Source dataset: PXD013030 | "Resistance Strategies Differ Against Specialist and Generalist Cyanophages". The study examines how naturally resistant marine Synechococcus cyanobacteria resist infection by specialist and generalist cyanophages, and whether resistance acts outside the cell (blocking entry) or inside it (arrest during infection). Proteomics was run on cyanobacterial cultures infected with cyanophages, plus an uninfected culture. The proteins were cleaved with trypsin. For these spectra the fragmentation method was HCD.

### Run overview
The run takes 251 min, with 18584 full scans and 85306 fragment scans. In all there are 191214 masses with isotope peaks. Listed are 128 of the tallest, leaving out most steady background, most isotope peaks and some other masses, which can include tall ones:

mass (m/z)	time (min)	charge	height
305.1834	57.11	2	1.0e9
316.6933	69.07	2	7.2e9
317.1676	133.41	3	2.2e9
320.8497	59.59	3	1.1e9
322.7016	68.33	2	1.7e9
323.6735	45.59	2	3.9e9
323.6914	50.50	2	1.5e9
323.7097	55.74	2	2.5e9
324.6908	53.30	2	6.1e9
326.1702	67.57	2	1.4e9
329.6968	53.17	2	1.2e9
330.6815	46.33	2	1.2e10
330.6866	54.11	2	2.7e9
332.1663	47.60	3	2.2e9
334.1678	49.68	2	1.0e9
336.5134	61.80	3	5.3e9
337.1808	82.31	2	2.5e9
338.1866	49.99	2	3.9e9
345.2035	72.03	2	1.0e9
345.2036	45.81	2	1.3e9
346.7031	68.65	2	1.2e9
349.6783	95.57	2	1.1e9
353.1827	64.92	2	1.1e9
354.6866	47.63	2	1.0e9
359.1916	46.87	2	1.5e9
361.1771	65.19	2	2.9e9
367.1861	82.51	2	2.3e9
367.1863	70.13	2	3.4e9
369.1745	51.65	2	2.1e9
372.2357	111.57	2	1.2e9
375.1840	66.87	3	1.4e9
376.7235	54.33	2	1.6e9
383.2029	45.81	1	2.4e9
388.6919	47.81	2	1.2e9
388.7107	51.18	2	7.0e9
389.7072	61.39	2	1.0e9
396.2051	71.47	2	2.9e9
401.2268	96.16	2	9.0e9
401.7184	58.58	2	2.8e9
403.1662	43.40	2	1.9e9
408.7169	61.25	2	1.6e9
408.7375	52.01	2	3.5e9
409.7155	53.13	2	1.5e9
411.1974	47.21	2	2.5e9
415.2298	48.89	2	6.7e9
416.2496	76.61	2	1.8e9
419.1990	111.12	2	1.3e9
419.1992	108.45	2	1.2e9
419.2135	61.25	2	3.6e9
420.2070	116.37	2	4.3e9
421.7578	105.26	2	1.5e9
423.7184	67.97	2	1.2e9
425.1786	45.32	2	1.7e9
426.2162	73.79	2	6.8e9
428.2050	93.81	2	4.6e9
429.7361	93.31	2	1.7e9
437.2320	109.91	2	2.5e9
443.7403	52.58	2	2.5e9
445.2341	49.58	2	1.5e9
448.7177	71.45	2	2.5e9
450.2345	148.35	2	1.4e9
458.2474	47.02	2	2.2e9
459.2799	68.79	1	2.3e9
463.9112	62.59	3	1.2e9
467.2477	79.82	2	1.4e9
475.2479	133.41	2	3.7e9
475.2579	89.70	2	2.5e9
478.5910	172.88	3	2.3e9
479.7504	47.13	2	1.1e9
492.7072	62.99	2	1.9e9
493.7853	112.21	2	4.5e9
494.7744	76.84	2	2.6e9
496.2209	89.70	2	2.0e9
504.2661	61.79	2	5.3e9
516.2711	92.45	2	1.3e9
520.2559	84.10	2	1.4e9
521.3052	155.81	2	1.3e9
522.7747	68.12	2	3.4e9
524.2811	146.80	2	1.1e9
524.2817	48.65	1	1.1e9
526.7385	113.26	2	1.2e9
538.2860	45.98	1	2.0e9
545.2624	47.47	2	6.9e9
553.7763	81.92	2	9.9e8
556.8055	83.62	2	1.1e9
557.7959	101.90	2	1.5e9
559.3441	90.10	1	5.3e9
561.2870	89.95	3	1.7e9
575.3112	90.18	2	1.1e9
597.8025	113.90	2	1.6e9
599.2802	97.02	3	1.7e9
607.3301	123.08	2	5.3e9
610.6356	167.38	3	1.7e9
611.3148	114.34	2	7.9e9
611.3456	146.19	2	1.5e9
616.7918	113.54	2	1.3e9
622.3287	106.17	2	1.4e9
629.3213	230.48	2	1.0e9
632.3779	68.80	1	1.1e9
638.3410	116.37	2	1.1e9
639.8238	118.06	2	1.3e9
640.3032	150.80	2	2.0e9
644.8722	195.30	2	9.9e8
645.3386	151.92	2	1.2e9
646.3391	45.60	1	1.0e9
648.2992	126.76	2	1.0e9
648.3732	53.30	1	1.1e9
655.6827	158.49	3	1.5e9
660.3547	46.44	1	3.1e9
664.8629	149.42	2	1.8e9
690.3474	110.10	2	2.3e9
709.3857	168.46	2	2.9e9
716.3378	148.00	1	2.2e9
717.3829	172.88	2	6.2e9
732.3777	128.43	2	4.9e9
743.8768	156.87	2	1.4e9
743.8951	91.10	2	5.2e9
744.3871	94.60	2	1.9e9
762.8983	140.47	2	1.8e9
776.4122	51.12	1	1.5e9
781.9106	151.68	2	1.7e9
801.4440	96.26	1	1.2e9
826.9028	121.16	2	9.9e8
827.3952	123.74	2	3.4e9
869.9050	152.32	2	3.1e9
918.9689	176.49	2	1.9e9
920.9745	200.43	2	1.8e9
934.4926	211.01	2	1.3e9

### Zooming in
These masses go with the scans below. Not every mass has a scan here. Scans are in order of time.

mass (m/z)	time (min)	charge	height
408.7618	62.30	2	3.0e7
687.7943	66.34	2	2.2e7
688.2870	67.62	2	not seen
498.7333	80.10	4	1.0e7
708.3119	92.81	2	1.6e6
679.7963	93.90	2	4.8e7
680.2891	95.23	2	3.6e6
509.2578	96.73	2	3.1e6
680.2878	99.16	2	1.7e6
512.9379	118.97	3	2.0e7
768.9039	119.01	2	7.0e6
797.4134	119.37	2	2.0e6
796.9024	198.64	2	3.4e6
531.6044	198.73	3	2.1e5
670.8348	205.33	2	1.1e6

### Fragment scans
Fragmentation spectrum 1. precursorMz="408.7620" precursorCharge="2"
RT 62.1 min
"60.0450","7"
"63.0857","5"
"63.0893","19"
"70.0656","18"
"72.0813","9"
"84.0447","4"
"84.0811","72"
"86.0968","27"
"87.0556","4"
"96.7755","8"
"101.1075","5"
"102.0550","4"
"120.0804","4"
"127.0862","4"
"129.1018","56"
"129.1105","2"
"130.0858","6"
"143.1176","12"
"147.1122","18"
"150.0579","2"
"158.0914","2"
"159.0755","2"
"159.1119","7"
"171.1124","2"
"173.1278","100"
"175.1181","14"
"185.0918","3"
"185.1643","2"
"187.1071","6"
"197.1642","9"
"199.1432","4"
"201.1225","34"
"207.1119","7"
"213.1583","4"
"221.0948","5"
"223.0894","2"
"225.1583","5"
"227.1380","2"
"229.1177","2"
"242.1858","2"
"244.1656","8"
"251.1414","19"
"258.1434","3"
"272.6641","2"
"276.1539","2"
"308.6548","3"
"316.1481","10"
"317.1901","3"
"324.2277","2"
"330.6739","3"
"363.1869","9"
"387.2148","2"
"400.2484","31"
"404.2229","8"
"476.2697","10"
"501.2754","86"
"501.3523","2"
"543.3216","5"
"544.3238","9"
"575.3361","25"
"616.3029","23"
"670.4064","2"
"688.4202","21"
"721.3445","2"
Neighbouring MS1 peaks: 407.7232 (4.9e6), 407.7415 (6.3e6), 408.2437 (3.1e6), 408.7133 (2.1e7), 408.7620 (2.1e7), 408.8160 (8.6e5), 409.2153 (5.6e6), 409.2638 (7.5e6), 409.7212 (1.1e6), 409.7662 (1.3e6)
First choice: KLVLSQ(deam)K (0.99)
Annotated peaks:
ion	m/z
imm S	60.0450
imm V	72.0813
imm K-NH3	84.0811
imm L/I	86.0968
a1	101.1075
y1-H2O	129.1018
y1-NH3	130.0858
y1	147.1122
b2-NH3	225.1583
b2	242.1858
y2-H2O	258.1434
y2	276.1539
b3-NH3	324.2277
y3	363.1869
precursor-NH3++	400.2484
y4	476.2697
y5	575.3361
b6	670.4064
y6	688.4202

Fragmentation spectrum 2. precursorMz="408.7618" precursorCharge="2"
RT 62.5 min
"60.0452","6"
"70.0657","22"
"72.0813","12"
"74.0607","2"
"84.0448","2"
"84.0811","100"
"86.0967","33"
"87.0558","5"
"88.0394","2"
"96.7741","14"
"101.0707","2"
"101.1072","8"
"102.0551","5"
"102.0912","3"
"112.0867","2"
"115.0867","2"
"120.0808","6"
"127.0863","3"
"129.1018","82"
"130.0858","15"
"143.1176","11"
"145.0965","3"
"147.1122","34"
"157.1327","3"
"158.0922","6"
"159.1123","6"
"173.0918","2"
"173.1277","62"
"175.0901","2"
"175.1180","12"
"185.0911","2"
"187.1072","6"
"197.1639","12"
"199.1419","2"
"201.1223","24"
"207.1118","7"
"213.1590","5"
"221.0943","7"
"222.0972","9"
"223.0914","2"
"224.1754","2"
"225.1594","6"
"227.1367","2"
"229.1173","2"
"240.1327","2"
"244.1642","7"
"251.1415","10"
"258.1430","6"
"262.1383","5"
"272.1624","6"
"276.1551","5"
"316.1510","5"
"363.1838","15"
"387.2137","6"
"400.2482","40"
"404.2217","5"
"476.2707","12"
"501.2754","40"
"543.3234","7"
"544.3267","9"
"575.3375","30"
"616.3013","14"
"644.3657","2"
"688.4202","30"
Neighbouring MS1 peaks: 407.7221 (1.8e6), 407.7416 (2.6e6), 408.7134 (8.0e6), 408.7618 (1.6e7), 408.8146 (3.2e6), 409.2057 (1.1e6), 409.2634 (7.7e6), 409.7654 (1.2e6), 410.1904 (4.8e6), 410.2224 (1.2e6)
The same precursor as scan 1 and at about the same time. Shared peaks include scan 1's y1, y2, y3, y4, y5 and y6.
First choice: KLVLSQ(deam)K (0.99)
Annotated peaks:
ion	m/z
imm S	60.0452
imm V	72.0813
imm K-NH3	84.0811
imm L/I	86.0967
a1	101.1072
y1-H2O	129.1018
y1-NH3	130.0858
y1	147.1122
b2-H2O	224.1754
b2-NH3	225.1594
y2-H2O	258.1430
y2	276.1551
y3	363.1838
precursor-NH3++	400.2482
y4	476.2707
y5	575.3375
y6	688.4202

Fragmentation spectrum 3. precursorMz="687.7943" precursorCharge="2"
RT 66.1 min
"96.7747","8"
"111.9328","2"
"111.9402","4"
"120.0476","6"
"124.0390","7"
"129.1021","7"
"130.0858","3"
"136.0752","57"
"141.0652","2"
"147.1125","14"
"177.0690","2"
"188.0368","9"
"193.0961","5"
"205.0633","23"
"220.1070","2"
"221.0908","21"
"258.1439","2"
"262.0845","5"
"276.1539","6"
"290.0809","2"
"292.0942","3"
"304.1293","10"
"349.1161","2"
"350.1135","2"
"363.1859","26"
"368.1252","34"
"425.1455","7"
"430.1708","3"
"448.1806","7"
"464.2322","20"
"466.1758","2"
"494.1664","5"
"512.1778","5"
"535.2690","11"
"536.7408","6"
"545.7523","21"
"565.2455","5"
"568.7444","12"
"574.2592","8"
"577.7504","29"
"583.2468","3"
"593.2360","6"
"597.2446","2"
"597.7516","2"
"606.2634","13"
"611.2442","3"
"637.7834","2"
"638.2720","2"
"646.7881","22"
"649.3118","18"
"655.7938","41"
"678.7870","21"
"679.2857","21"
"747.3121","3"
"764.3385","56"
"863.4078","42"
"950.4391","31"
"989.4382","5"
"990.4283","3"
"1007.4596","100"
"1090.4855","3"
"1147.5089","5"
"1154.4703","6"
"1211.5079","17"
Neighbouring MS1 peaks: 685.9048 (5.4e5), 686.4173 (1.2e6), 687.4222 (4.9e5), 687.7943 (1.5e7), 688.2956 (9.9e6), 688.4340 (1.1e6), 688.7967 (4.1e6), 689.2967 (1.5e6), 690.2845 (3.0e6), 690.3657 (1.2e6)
First choice: YGM(ox)GSVDNATSEK (0.99)
Annotated peaks:
ion	m/z
y1-H2O	129.1021
y1-NH3	130.0858
imm Y	136.0752
y1	147.1125
int GM(ox)-CO	177.0690
a2	193.0961
int GM(ox)	205.0633
b2	221.0908
y2-H2O	258.1439
int GM(ox)G	262.0845
y2	276.1539
int M(ox)GS	292.0942
b3-CH4SO	304.1293
int GM(ox)GS	349.1161
b3-H2O	350.1135
y3	363.1859
b3	368.1252
b4	425.1455
b5-CH4SO	448.1806
y4	464.2322
b5-H2O	494.1664
b5	512.1778
y5	535.2690
y11-CH4SO++	545.7523
y11-H2O++	568.7444
y12-CH4SO++	574.2592
y11++	577.7504
b6-H2O	593.2360
y12-NH3++	597.7516
y12++	606.2634
b6	611.2442
y6	649.3118
precursor-CH4SO++	655.7938
precursor-H2O++	678.7870
precursor-NH3++	679.2857
y7-NH3	747.3121
y7	764.3385
y8	863.4078
y9	950.4391
y10-NH3	990.4283
y10	1007.4596
y12-CH4SO	1147.5089
y12	1211.5079

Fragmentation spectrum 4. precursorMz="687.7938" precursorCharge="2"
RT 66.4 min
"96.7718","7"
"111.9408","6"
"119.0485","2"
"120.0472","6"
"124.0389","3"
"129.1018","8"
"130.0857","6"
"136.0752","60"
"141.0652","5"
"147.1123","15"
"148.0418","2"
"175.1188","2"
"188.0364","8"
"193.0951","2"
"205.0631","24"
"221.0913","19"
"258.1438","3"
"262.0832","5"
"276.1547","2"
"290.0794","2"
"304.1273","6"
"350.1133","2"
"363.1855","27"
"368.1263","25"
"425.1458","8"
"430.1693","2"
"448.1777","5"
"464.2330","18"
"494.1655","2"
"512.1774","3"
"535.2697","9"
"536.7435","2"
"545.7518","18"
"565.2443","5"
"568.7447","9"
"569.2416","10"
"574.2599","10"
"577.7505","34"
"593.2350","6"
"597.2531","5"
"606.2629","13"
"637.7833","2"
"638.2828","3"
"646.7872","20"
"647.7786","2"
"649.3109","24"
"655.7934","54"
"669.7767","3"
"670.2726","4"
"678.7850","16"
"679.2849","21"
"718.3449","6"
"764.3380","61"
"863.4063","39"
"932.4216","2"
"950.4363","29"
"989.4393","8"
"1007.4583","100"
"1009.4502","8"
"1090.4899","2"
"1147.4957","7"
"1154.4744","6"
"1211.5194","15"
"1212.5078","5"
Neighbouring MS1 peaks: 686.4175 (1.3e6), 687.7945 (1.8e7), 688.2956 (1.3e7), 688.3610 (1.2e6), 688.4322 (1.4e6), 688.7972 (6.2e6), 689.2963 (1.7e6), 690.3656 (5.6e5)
Same precursor as scan 3 and at about the same time. Shared peaks include that scan's y6, y7, y8, y9, y10, y11++, y12 and y12++.
First choice: YGM(ox)GSVDNATSEK (0.99)
Annotated peaks:
ion	m/z
y1-H2O	129.1018
y1-NH3	130.0857
imm Y	136.0752
y1	147.1123
a2	193.0951
int GM(ox)	205.0631
b2	221.0913
y2-H2O	258.1438
int GM(ox)G	262.0832
y2	276.1547
b3-CH4SO	304.1273
b3-H2O	350.1133
y3	363.1855
b3	368.1263
b4	425.1458
b5-CH4SO	448.1777
y4	464.2330
b5-H2O	494.1655
b5	512.1774
y5	535.2697
y11-CH4SO++	545.7518
y11-H2O++	568.7447
y11-NH3++	569.2416
y12-CH4SO++	574.2599
y11++	577.7505
b6-H2O	593.2350
y12-H2O++	597.2531
y12++	606.2629
y6	649.3109
precursor-CH4SO++	655.7934
precursor-H2O++	678.7850
precursor-NH3++	679.2849
y7	764.3380
y8	863.4063
y9-H2O	932.4216
y9	950.4363
y10-H2O	989.4393
y10	1007.4583
y11-CH4SO	1090.4899
y12	1211.5194

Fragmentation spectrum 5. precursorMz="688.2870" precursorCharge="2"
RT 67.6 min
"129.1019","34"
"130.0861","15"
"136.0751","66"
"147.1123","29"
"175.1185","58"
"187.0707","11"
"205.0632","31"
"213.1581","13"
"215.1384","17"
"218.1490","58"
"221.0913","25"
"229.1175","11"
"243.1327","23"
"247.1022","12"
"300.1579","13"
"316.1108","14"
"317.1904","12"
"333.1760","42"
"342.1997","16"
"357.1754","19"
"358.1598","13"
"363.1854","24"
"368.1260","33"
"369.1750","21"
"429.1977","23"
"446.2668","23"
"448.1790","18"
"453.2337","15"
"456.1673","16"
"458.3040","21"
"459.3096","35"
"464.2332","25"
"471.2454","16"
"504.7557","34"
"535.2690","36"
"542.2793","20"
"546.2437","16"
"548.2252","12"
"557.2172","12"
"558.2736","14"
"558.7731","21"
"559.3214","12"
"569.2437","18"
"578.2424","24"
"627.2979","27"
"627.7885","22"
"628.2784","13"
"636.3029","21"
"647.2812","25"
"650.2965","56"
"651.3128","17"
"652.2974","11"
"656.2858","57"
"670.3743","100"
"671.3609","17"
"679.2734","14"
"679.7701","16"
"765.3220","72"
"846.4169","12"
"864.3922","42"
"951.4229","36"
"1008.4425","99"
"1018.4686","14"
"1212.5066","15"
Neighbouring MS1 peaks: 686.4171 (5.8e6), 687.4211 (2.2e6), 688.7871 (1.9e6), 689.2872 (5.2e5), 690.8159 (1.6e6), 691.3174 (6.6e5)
Against scan 3, the neutral mass is about 0.99 Da heavier. The peaks in common include that scan's b2, b3, y1, y3, y4 and y5. Moved by the same mass: scan 3's y6 to 650.2965, y7 to 765.3220, y8 to 864.3922, y9 to 951.4229, y10 to 1008.4425.
First choice: YGM(ox)GSVDN(deam)ATSEK (0.99)
Annotated peaks:
ion	m/z
y1-H2O	129.1019
y1-NH3	130.0861
imm Y	136.0751
y1	147.1123
b2	221.0913
y3	363.1854
b3	368.1260
b5-CH4SO	448.1790
y4	464.2332
y5	535.2690
y11-CH4SO++	546.2437
y11-H2O++	569.2437
y11++	578.2424
y6	650.2965
precursor-CH4SO++	656.2858
precursor-H2O++	679.2734
precursor-NH3++	679.7701
y7	765.3220
y8	864.3922
y9	951.4229
y10	1008.4425
y12	1212.5066

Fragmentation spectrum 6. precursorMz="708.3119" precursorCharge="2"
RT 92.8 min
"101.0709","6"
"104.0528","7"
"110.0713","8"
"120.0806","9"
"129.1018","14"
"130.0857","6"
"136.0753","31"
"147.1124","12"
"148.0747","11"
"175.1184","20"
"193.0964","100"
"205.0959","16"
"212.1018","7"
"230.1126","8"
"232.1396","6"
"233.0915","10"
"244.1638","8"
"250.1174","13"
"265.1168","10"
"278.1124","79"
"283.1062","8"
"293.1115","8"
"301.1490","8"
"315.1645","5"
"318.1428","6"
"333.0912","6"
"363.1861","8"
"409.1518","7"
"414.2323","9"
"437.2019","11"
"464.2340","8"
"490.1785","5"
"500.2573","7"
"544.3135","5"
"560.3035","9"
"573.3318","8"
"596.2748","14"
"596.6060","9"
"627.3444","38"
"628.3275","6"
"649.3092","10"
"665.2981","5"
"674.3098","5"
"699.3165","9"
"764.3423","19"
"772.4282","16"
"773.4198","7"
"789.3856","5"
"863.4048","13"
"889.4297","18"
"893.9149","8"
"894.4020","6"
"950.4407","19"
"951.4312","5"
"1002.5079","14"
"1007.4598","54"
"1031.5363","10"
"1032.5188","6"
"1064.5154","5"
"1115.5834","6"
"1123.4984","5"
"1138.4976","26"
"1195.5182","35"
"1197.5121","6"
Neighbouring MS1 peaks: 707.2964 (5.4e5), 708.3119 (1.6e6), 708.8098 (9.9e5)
Compared with scan 3, this peptide measures about 41.04 Da heavier. Shared peaks include scan 3's y1, y3, y4, y6, y7, y8, y9 and y10. Moved by the same mass: that scan's b3 to 409.1518.
First choice: (cam)-YGMGSVDNATSEK (0.85)
Annotated peaks:
ion	m/z
imm M	104.0528
y1-H2O	129.1018
y1-NH3	130.0857
imm Y	136.0753
y1	147.1124
a1	193.0964
a2	250.1174
b2	278.1124
y3	363.1861
b3	409.1518
y4	464.2340
y6	649.3092
y7	764.3423
y8	863.4048
y9	950.4407
y10	1007.4598
y11	1138.4976
y12	1195.5182

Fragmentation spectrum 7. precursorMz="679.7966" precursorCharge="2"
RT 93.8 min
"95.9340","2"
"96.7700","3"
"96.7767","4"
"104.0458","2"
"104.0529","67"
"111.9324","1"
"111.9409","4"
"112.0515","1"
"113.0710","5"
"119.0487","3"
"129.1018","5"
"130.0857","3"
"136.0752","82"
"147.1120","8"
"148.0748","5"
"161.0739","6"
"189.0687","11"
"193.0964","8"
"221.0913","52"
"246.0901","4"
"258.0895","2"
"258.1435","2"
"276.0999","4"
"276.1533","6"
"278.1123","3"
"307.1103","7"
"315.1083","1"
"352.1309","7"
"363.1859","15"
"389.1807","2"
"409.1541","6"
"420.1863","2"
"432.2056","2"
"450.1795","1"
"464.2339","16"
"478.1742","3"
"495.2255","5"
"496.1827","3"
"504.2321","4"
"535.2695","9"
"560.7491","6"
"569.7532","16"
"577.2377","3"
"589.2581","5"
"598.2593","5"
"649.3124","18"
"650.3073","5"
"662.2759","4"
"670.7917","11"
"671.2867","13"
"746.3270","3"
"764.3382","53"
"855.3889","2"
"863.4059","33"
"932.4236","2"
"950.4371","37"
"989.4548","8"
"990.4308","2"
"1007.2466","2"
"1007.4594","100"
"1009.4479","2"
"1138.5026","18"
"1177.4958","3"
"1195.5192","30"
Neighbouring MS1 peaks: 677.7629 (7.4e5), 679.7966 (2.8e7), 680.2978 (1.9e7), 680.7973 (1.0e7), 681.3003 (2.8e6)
Relative to scan 6, this peptide measures about 57.03 Da lighter. Recurring here: scan 6's y4, y6, y7, y8, y9, y10, y11 and y12. Moved by the same mass: that scan's b3 to 352.1309.
First choice: YGMGSVDNATSEK (0.99)
Annotated peaks:
ion	m/z
imm M	104.0529
y1-H2O	129.1018
y1-NH3	130.0857
imm Y	136.0752
y1	147.1120
int GM-CO	161.0739
int GM	189.0687
a2	193.0964
b2	221.0913
int GMG	246.0901
int MGS-H2O	258.0895
y2-H2O	258.1435
int MGS	276.0999
y2	276.1533
b3	352.1309
y3	363.1859
b4	409.1541
y8++	432.2056
y4	464.2339
b5-H2O	478.1742
y10-H2O++	495.2255
b5	496.1827
y10++	504.2321
y5	535.2695
y11-H2O++	560.7491
y11++	569.7532
b6-H2O	577.2377
y12-H2O++	589.2581
y12++	598.2593
y6	649.3124
precursor-H2O++	670.7917
precursor-NH3++	671.2867
y7-H2O	746.3270
y7	764.3382
y8	863.4059
y9-H2O	932.4236
y9	950.4371
y10-H2O	989.4548
y10-NH3	990.4308
y10	1007.4594
y11	1138.5026
y12	1195.5192

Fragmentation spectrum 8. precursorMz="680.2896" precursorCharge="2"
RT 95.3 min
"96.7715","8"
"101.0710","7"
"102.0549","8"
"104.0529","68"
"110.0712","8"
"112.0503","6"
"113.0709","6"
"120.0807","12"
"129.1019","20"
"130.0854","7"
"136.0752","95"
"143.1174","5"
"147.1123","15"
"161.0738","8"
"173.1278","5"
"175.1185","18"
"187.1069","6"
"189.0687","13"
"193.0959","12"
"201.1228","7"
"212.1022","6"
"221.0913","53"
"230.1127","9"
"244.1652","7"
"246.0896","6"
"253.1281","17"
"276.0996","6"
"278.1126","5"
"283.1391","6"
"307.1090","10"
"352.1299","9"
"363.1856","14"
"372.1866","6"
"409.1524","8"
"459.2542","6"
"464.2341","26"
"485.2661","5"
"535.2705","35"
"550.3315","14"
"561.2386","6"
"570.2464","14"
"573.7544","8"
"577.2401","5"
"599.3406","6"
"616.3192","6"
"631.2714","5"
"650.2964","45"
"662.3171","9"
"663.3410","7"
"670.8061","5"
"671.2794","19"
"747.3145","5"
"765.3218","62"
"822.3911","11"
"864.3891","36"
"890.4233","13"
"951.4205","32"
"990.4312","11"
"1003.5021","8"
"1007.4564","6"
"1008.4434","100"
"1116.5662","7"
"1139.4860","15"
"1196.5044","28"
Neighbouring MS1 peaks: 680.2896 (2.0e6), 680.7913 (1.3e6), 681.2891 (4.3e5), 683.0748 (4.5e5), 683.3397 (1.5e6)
Compared with scan 7, this peptide measures about 0.99 Da heavier. Recurring here: scan 7's b2, b3, b4, y1, y3, y4 and y5. Moved by the same mass: scan 7's y6 to 650.2964, y7 to 765.3218, y8 to 864.3891, y9 to 951.4205, y10 to 1008.4434.
First choice: YGMGSVDN(deam)ATSEK (0.99)
Annotated peaks:
ion	m/z
imm E	102.0549
imm M	104.0529
y1-H2O	129.1019
y1-NH3	130.0854
imm Y	136.0752
y1	147.1123
int GM-CO	161.0738
int SV	187.1069
int GM	189.0687
a2	193.0959
b2	221.0913
int GMG	246.0896
int MGS	276.0996
b3	352.1299
y3	363.1856
b4	409.1524
y4	464.2341
y5	535.2705
y11-H2O++	561.2386
y11++	570.2464
b6-H2O	577.2401
y6	650.2964
precursor-H2O++	671.2794
y7-H2O	747.3145
y7	765.3218
y8	864.3891
y9	951.4205
y10-H2O	990.4312
y10	1008.4434
y11	1139.4860
y12	1196.5044

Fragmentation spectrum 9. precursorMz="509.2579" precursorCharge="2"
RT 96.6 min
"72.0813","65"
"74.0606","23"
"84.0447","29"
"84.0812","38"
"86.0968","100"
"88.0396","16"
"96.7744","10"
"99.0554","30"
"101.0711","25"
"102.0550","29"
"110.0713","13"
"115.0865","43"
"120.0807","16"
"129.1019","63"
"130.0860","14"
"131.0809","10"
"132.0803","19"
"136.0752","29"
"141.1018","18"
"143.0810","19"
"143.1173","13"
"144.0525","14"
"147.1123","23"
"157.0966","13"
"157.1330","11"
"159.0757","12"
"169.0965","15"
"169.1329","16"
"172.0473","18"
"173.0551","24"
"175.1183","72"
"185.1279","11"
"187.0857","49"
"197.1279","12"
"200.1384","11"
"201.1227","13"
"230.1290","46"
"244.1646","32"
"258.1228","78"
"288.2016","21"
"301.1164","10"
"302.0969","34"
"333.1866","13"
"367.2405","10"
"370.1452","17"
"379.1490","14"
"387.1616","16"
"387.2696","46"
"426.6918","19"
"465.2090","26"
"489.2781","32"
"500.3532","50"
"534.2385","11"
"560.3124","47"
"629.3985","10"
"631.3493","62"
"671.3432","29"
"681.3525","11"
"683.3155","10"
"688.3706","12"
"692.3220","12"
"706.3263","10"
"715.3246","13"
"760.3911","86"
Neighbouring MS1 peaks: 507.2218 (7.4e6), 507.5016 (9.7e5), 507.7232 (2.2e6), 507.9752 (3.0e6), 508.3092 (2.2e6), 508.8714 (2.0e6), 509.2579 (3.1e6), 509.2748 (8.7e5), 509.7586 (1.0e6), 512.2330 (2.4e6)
First choice: AWEAAGVASR (0.99)
Annotated peaks:
ion	m/z
imm V	72.0813
imm E-H2O	84.0447
imm E	102.0550
y1	175.1183
a2	230.1290
b2	258.1228
y3	333.1866
b3	387.1616
y5	489.2781
y6	560.3124
y7	631.3493
y8	760.3911

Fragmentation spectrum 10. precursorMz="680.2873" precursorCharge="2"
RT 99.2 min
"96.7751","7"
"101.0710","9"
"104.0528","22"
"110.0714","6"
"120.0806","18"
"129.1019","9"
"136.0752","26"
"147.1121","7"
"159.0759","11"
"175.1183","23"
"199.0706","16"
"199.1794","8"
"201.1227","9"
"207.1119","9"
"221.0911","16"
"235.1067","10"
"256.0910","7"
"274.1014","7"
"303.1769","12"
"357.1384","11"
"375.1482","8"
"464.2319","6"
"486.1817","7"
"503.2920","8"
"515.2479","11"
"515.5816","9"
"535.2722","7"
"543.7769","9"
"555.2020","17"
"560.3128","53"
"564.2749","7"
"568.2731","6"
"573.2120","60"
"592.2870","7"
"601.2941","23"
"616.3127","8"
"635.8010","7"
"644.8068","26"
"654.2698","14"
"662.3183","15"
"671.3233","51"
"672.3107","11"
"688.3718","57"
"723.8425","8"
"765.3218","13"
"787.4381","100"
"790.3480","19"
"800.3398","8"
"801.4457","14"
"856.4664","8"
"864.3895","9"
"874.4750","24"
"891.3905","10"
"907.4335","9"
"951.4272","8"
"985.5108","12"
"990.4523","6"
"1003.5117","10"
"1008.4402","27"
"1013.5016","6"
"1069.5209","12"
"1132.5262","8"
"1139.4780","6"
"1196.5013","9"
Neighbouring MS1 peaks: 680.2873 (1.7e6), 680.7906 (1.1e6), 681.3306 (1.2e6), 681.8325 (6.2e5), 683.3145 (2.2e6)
Same precursor as scan 8, but 4 min later. Shared peaks include that scan's y4, y5, y7, y8, y9, y10, y11 and y12.
First choice: YGMGSVDN(deam)ATSEK (0.98)
Annotated peaks:
ion	m/z
imm M	104.0528
y1-H2O	129.1019
imm Y	136.0752
y1	147.1121
b2	221.0911
y4	464.2319
y5	535.2722
y7	765.3218
y8	864.3895
y9	951.4272
y10	1008.4402
y11	1139.4780
y12	1196.5013

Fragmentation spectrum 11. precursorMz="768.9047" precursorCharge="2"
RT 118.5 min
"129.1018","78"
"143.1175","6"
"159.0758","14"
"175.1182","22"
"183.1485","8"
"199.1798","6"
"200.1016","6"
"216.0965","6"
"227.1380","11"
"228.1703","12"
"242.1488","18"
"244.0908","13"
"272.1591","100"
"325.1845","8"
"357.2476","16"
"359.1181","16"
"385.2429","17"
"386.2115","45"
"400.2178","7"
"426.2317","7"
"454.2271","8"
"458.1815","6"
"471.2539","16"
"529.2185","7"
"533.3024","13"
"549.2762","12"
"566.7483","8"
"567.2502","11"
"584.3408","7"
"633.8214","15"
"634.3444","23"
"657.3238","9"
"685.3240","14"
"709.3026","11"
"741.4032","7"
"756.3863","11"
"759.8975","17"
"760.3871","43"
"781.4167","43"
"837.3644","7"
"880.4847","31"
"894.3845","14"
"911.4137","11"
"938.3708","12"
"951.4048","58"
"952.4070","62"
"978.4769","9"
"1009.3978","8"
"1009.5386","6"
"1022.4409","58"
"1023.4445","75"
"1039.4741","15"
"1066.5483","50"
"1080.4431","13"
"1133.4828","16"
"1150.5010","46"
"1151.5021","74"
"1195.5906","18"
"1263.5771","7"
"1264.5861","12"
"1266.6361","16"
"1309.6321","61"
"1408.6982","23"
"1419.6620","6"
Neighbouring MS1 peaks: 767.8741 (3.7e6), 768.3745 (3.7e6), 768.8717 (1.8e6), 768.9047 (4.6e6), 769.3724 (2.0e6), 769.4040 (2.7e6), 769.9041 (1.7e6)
First choice: KVNEGEVFTGSITR (0.99)
Annotated peaks:
ion	m/z
y1	175.1182
b2	228.1703
b3-NH3	325.1845
b4-NH3	454.2271
b4	471.2539
y5	533.3024
y6	634.3444
b6	657.3238
b7	756.3863
precursor-H2O++	759.8975
precursor-NH3++	760.3871
y7	781.4167
y8	880.4847
y10	1066.5483
y11	1195.5906
y12	1309.6321
y13	1408.6982

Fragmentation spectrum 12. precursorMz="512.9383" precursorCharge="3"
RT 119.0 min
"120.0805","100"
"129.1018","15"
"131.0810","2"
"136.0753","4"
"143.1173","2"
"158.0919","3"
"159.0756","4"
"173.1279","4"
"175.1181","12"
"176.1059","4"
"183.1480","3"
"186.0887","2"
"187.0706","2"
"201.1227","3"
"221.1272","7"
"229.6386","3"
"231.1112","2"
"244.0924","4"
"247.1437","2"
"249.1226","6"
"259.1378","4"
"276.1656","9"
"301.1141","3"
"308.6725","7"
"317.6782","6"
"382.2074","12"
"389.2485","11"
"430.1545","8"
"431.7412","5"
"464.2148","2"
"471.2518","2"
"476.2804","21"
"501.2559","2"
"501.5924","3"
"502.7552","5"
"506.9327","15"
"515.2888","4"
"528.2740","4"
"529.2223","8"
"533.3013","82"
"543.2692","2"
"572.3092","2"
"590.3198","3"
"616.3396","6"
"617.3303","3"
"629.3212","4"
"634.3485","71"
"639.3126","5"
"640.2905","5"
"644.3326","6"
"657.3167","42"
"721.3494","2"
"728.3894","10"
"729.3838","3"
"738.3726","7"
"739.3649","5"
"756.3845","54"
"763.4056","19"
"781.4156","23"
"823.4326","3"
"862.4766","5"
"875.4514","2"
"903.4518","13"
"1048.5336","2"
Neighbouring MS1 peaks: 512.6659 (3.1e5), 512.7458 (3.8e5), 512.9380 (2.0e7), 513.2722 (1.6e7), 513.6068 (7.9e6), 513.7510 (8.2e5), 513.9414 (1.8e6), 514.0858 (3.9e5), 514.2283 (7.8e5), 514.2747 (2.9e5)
Same neutral mass as scan 11, at another charge and at about the same time. Shared peaks include that scan's b4, b6, b7, y1, y5, y6 and y7.
First choice: KVNEGEVFTGSITR (0.99)
Annotated peaks:
ion	m/z
imm F	120.0805
int TG-CO	131.0810
y1-NH3	158.0919
int TG	159.0756
int SI-CO	173.1279
y1	175.1181
int EG	187.0706
int SI	201.1227
int FT-CO	221.1272
y4-H2O++	229.6386
int FT-H2O	231.1112
int NE	244.0924
int VF	247.1437
int FT	249.1226
y2-NH3	259.1378
y2	276.1656
int NEG	301.1141
y6-H2O++	308.6725
y6++	317.6782
y7-H2O++	382.2074
y3	389.2485
int NEGE	430.1545
y8-H2O++	431.7412
b4	471.2518
y4	476.2804
b9++	502.7552
precursor-H2O+++	506.9327
y5-H2O	515.2888
b5	528.2740
y5	533.3013
y6-H2O	616.3396
a6	629.3212
y6	634.3485
b6-H2O	639.3126
b6-NH3	640.2905
b6	657.3167
a7	728.3894
b7-H2O	738.3726
b7-NH3	739.3649
b7	756.3845
y7-H2O	763.4056
y7	781.4156
y8-H2O	862.4766
a8	875.4514
b8	903.4518
y10-H2O	1048.5336

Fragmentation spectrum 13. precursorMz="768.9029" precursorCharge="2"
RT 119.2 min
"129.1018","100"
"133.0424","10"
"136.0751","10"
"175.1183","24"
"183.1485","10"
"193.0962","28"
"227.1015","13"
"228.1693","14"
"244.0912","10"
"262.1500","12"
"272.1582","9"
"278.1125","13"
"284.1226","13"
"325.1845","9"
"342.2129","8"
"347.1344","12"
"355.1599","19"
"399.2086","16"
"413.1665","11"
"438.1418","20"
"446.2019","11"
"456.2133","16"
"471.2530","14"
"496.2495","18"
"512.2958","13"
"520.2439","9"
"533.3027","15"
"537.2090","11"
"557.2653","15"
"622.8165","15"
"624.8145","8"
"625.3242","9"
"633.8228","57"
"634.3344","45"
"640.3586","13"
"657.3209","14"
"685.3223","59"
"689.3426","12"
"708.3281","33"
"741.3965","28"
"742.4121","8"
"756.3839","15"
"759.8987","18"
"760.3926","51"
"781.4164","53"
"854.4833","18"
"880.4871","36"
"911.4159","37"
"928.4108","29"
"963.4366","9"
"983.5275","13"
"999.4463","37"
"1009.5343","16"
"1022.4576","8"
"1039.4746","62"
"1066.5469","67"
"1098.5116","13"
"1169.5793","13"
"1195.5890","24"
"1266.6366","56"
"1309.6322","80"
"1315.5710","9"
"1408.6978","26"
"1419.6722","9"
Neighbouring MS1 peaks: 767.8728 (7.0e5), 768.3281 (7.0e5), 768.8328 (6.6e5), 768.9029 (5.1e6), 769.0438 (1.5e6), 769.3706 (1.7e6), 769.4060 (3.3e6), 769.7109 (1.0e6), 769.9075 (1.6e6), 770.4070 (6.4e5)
Same neutral mass as scan 12, at another charge and at about the same time. The peaks in common include scan 12's b4, b6, b7, y1, y5 and y7.
First choice: KVNEGEVFTGSITR (0.99)
Annotated peaks:
ion	m/z
y1	175.1183
b2	228.1693
b3-NH3	325.1845
b3	342.2129
b4	471.2530
y5	533.3027
b6	657.3209
b7	756.3839
precursor-H2O++	759.8987
precursor-NH3++	760.3926
y7	781.4164
y8	880.4871
y9	1009.5343
y10	1066.5469
y11	1195.5890
y12	1309.6322
y13	1408.6978

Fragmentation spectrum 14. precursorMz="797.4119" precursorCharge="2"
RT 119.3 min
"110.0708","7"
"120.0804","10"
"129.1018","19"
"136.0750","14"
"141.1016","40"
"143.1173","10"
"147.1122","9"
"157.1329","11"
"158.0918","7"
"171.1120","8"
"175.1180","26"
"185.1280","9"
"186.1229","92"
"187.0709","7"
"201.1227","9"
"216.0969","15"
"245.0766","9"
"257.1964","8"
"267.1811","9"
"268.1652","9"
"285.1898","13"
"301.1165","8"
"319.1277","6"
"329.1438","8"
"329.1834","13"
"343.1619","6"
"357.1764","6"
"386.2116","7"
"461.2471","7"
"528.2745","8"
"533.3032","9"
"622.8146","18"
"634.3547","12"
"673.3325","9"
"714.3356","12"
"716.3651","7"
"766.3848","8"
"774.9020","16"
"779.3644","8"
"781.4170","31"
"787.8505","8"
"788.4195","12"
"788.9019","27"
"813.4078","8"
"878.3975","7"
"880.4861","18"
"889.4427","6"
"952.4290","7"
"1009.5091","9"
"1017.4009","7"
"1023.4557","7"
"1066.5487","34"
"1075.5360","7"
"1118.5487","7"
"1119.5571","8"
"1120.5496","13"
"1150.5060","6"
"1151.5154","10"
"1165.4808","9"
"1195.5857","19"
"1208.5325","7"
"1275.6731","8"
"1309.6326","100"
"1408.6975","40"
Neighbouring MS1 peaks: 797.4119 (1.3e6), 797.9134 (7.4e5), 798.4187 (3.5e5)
Relative to scan 11, this peptide measures about 57.01 Da heavier. Shared peaks include that scan's y5, y6, y7, y8, y10, y11, y12 and y13. Shifted by that mass: that scan's b2 to 285.1898, b4 to 528.2745, b6 to 714.3356, b7 to 813.4078.
First choice: K(cam)VNEGEVFTGSITR (0.65) / (cam)-KVNEGEVFTGSITR (0.25)
These differ only in where the modification sits.
Annotated peaks (best match):
ion	m/z
imm F	120.0804
y1-NH3	158.0918
y1	175.1180
int EG	187.0709
int SI	201.1227
a2	257.1964
b2-H2O	267.1811
b2-NH3	268.1652
b2	285.1898
int VNE	343.1619
b4	528.2745
y5	533.3032
y6	634.3547
b6	714.3356
y7	781.4170
precursor-NH3++	788.9019
b7	813.4078
y8	880.4861
y10	1066.5487
b10	1118.5487
b10 M+1	1119.5571
y11	1195.5857
y12	1309.6326
y13	1408.6975

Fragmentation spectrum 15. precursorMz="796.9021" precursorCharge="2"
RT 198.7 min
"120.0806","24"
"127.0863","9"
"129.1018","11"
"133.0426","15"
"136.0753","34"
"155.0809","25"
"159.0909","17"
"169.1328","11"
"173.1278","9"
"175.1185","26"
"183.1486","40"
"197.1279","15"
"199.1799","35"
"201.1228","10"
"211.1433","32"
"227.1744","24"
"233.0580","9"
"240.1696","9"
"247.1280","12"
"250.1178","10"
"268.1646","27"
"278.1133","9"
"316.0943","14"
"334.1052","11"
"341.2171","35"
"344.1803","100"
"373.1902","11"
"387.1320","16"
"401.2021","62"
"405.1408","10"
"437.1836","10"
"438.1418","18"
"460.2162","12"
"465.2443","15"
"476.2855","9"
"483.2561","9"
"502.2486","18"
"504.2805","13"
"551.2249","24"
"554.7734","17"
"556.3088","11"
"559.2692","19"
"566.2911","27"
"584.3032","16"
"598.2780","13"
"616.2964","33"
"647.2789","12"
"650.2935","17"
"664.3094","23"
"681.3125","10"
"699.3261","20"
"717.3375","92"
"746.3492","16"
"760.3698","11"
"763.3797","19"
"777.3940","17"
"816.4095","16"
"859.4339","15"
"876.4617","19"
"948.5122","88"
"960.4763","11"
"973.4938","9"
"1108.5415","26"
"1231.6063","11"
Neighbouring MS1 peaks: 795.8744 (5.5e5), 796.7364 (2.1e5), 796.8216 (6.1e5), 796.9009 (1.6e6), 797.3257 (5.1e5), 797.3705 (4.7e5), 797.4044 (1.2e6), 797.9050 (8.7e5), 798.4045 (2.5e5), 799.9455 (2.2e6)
First choice: LINYC(cam)LVTGGTGPLD (0.99)
Annotated peaks:
ion	m/z
int GP-CO	127.0863
imm C(cam)	133.0426
imm Y	136.0753
int GP	155.0809
int VT-CO	173.1278
int PL-CO	183.1486
a2	199.1799
int VT	201.1228
int PL	211.1433
b2	227.1744
y2	247.1280
int NY-CO	250.1178
int GPL	268.1646
int NY	278.1133
b3	341.2171
y3	344.1803
int C(cam)LV	373.1902
y4	401.2021
int YC(cam)L	437.1836
int NYC(cam)	438.1418
a4	476.2855
y5	502.2486
b4	504.2805
int INYC(cam)	551.2249
y6	559.2692
y7-H2O	598.2780
y7	616.2964
b5-NH3	647.2789
b5	664.3094
y8-H2O	699.3261
y8	717.3375
b6-NH3	760.3698
b6	777.3940
y9	816.4095
b7-NH3	859.4339
b7	876.4617
b8-NH3	960.4763
b12-H2O	1231.6063

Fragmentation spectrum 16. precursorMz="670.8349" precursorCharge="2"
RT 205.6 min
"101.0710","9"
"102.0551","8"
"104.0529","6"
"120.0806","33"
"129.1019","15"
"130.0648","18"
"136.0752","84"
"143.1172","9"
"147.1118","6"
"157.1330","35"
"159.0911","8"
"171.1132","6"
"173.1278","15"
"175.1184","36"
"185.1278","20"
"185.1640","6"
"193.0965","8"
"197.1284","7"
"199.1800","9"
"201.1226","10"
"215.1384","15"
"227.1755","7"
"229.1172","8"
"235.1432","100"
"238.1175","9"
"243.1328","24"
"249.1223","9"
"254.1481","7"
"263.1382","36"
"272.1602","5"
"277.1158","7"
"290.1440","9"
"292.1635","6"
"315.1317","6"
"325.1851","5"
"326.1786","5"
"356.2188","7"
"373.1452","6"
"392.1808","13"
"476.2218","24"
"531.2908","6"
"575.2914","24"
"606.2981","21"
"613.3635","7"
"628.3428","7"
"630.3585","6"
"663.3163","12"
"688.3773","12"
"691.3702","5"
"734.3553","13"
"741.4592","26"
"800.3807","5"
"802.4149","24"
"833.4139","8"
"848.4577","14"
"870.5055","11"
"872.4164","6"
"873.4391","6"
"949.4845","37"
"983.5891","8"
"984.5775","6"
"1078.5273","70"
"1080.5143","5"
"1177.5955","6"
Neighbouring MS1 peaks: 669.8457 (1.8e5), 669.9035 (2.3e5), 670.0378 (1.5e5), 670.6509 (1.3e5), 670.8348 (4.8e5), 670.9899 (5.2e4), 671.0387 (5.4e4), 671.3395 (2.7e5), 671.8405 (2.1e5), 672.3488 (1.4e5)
First choice: YVEFNLVWDR (0.99)
Annotated peaks:
ion	m/z
imm E	102.0551
imm F	120.0806
imm Y	136.0752
imm W	159.0911
y1	175.1184
int VE-CO	201.1226
int VE	229.1172
a2	235.1432
int EF-CO	249.1223
b2	263.1382
int EF	277.1158
y2	290.1440
b3	392.1808
y3	476.2218
y4	575.2914
y5	688.3773
y6	802.4149
y7	949.4845
y8	1078.5273
y9	1177.5955

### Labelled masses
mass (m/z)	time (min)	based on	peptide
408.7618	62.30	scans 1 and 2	KLVLSQ(deam)K
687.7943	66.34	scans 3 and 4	YGM(ox)GSVDNATSEK
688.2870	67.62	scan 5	YGM(ox)GSVDN(deam)ATSEK
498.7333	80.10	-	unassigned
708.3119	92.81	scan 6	(cam)-YGMGSVDNATSEK
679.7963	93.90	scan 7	YGMGSVDNATSEK
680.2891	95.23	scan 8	YGMGSVDN(deam)ATSEK
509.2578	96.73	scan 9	AWEAAGVASR
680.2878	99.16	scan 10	YGMGSVDN(deam)ATSEK
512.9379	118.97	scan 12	KVNEGEVFTGSITR
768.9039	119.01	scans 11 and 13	KVNEGEVFTGSITR
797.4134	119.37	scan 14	K(cam)VNEGEVFTGSITR (site uncertain)
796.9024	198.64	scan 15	LINYC(cam)LVTGGTGPLD
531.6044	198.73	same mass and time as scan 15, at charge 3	LINYC(cam)LVTGGTGPLD
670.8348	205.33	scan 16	YVEFNLVWDR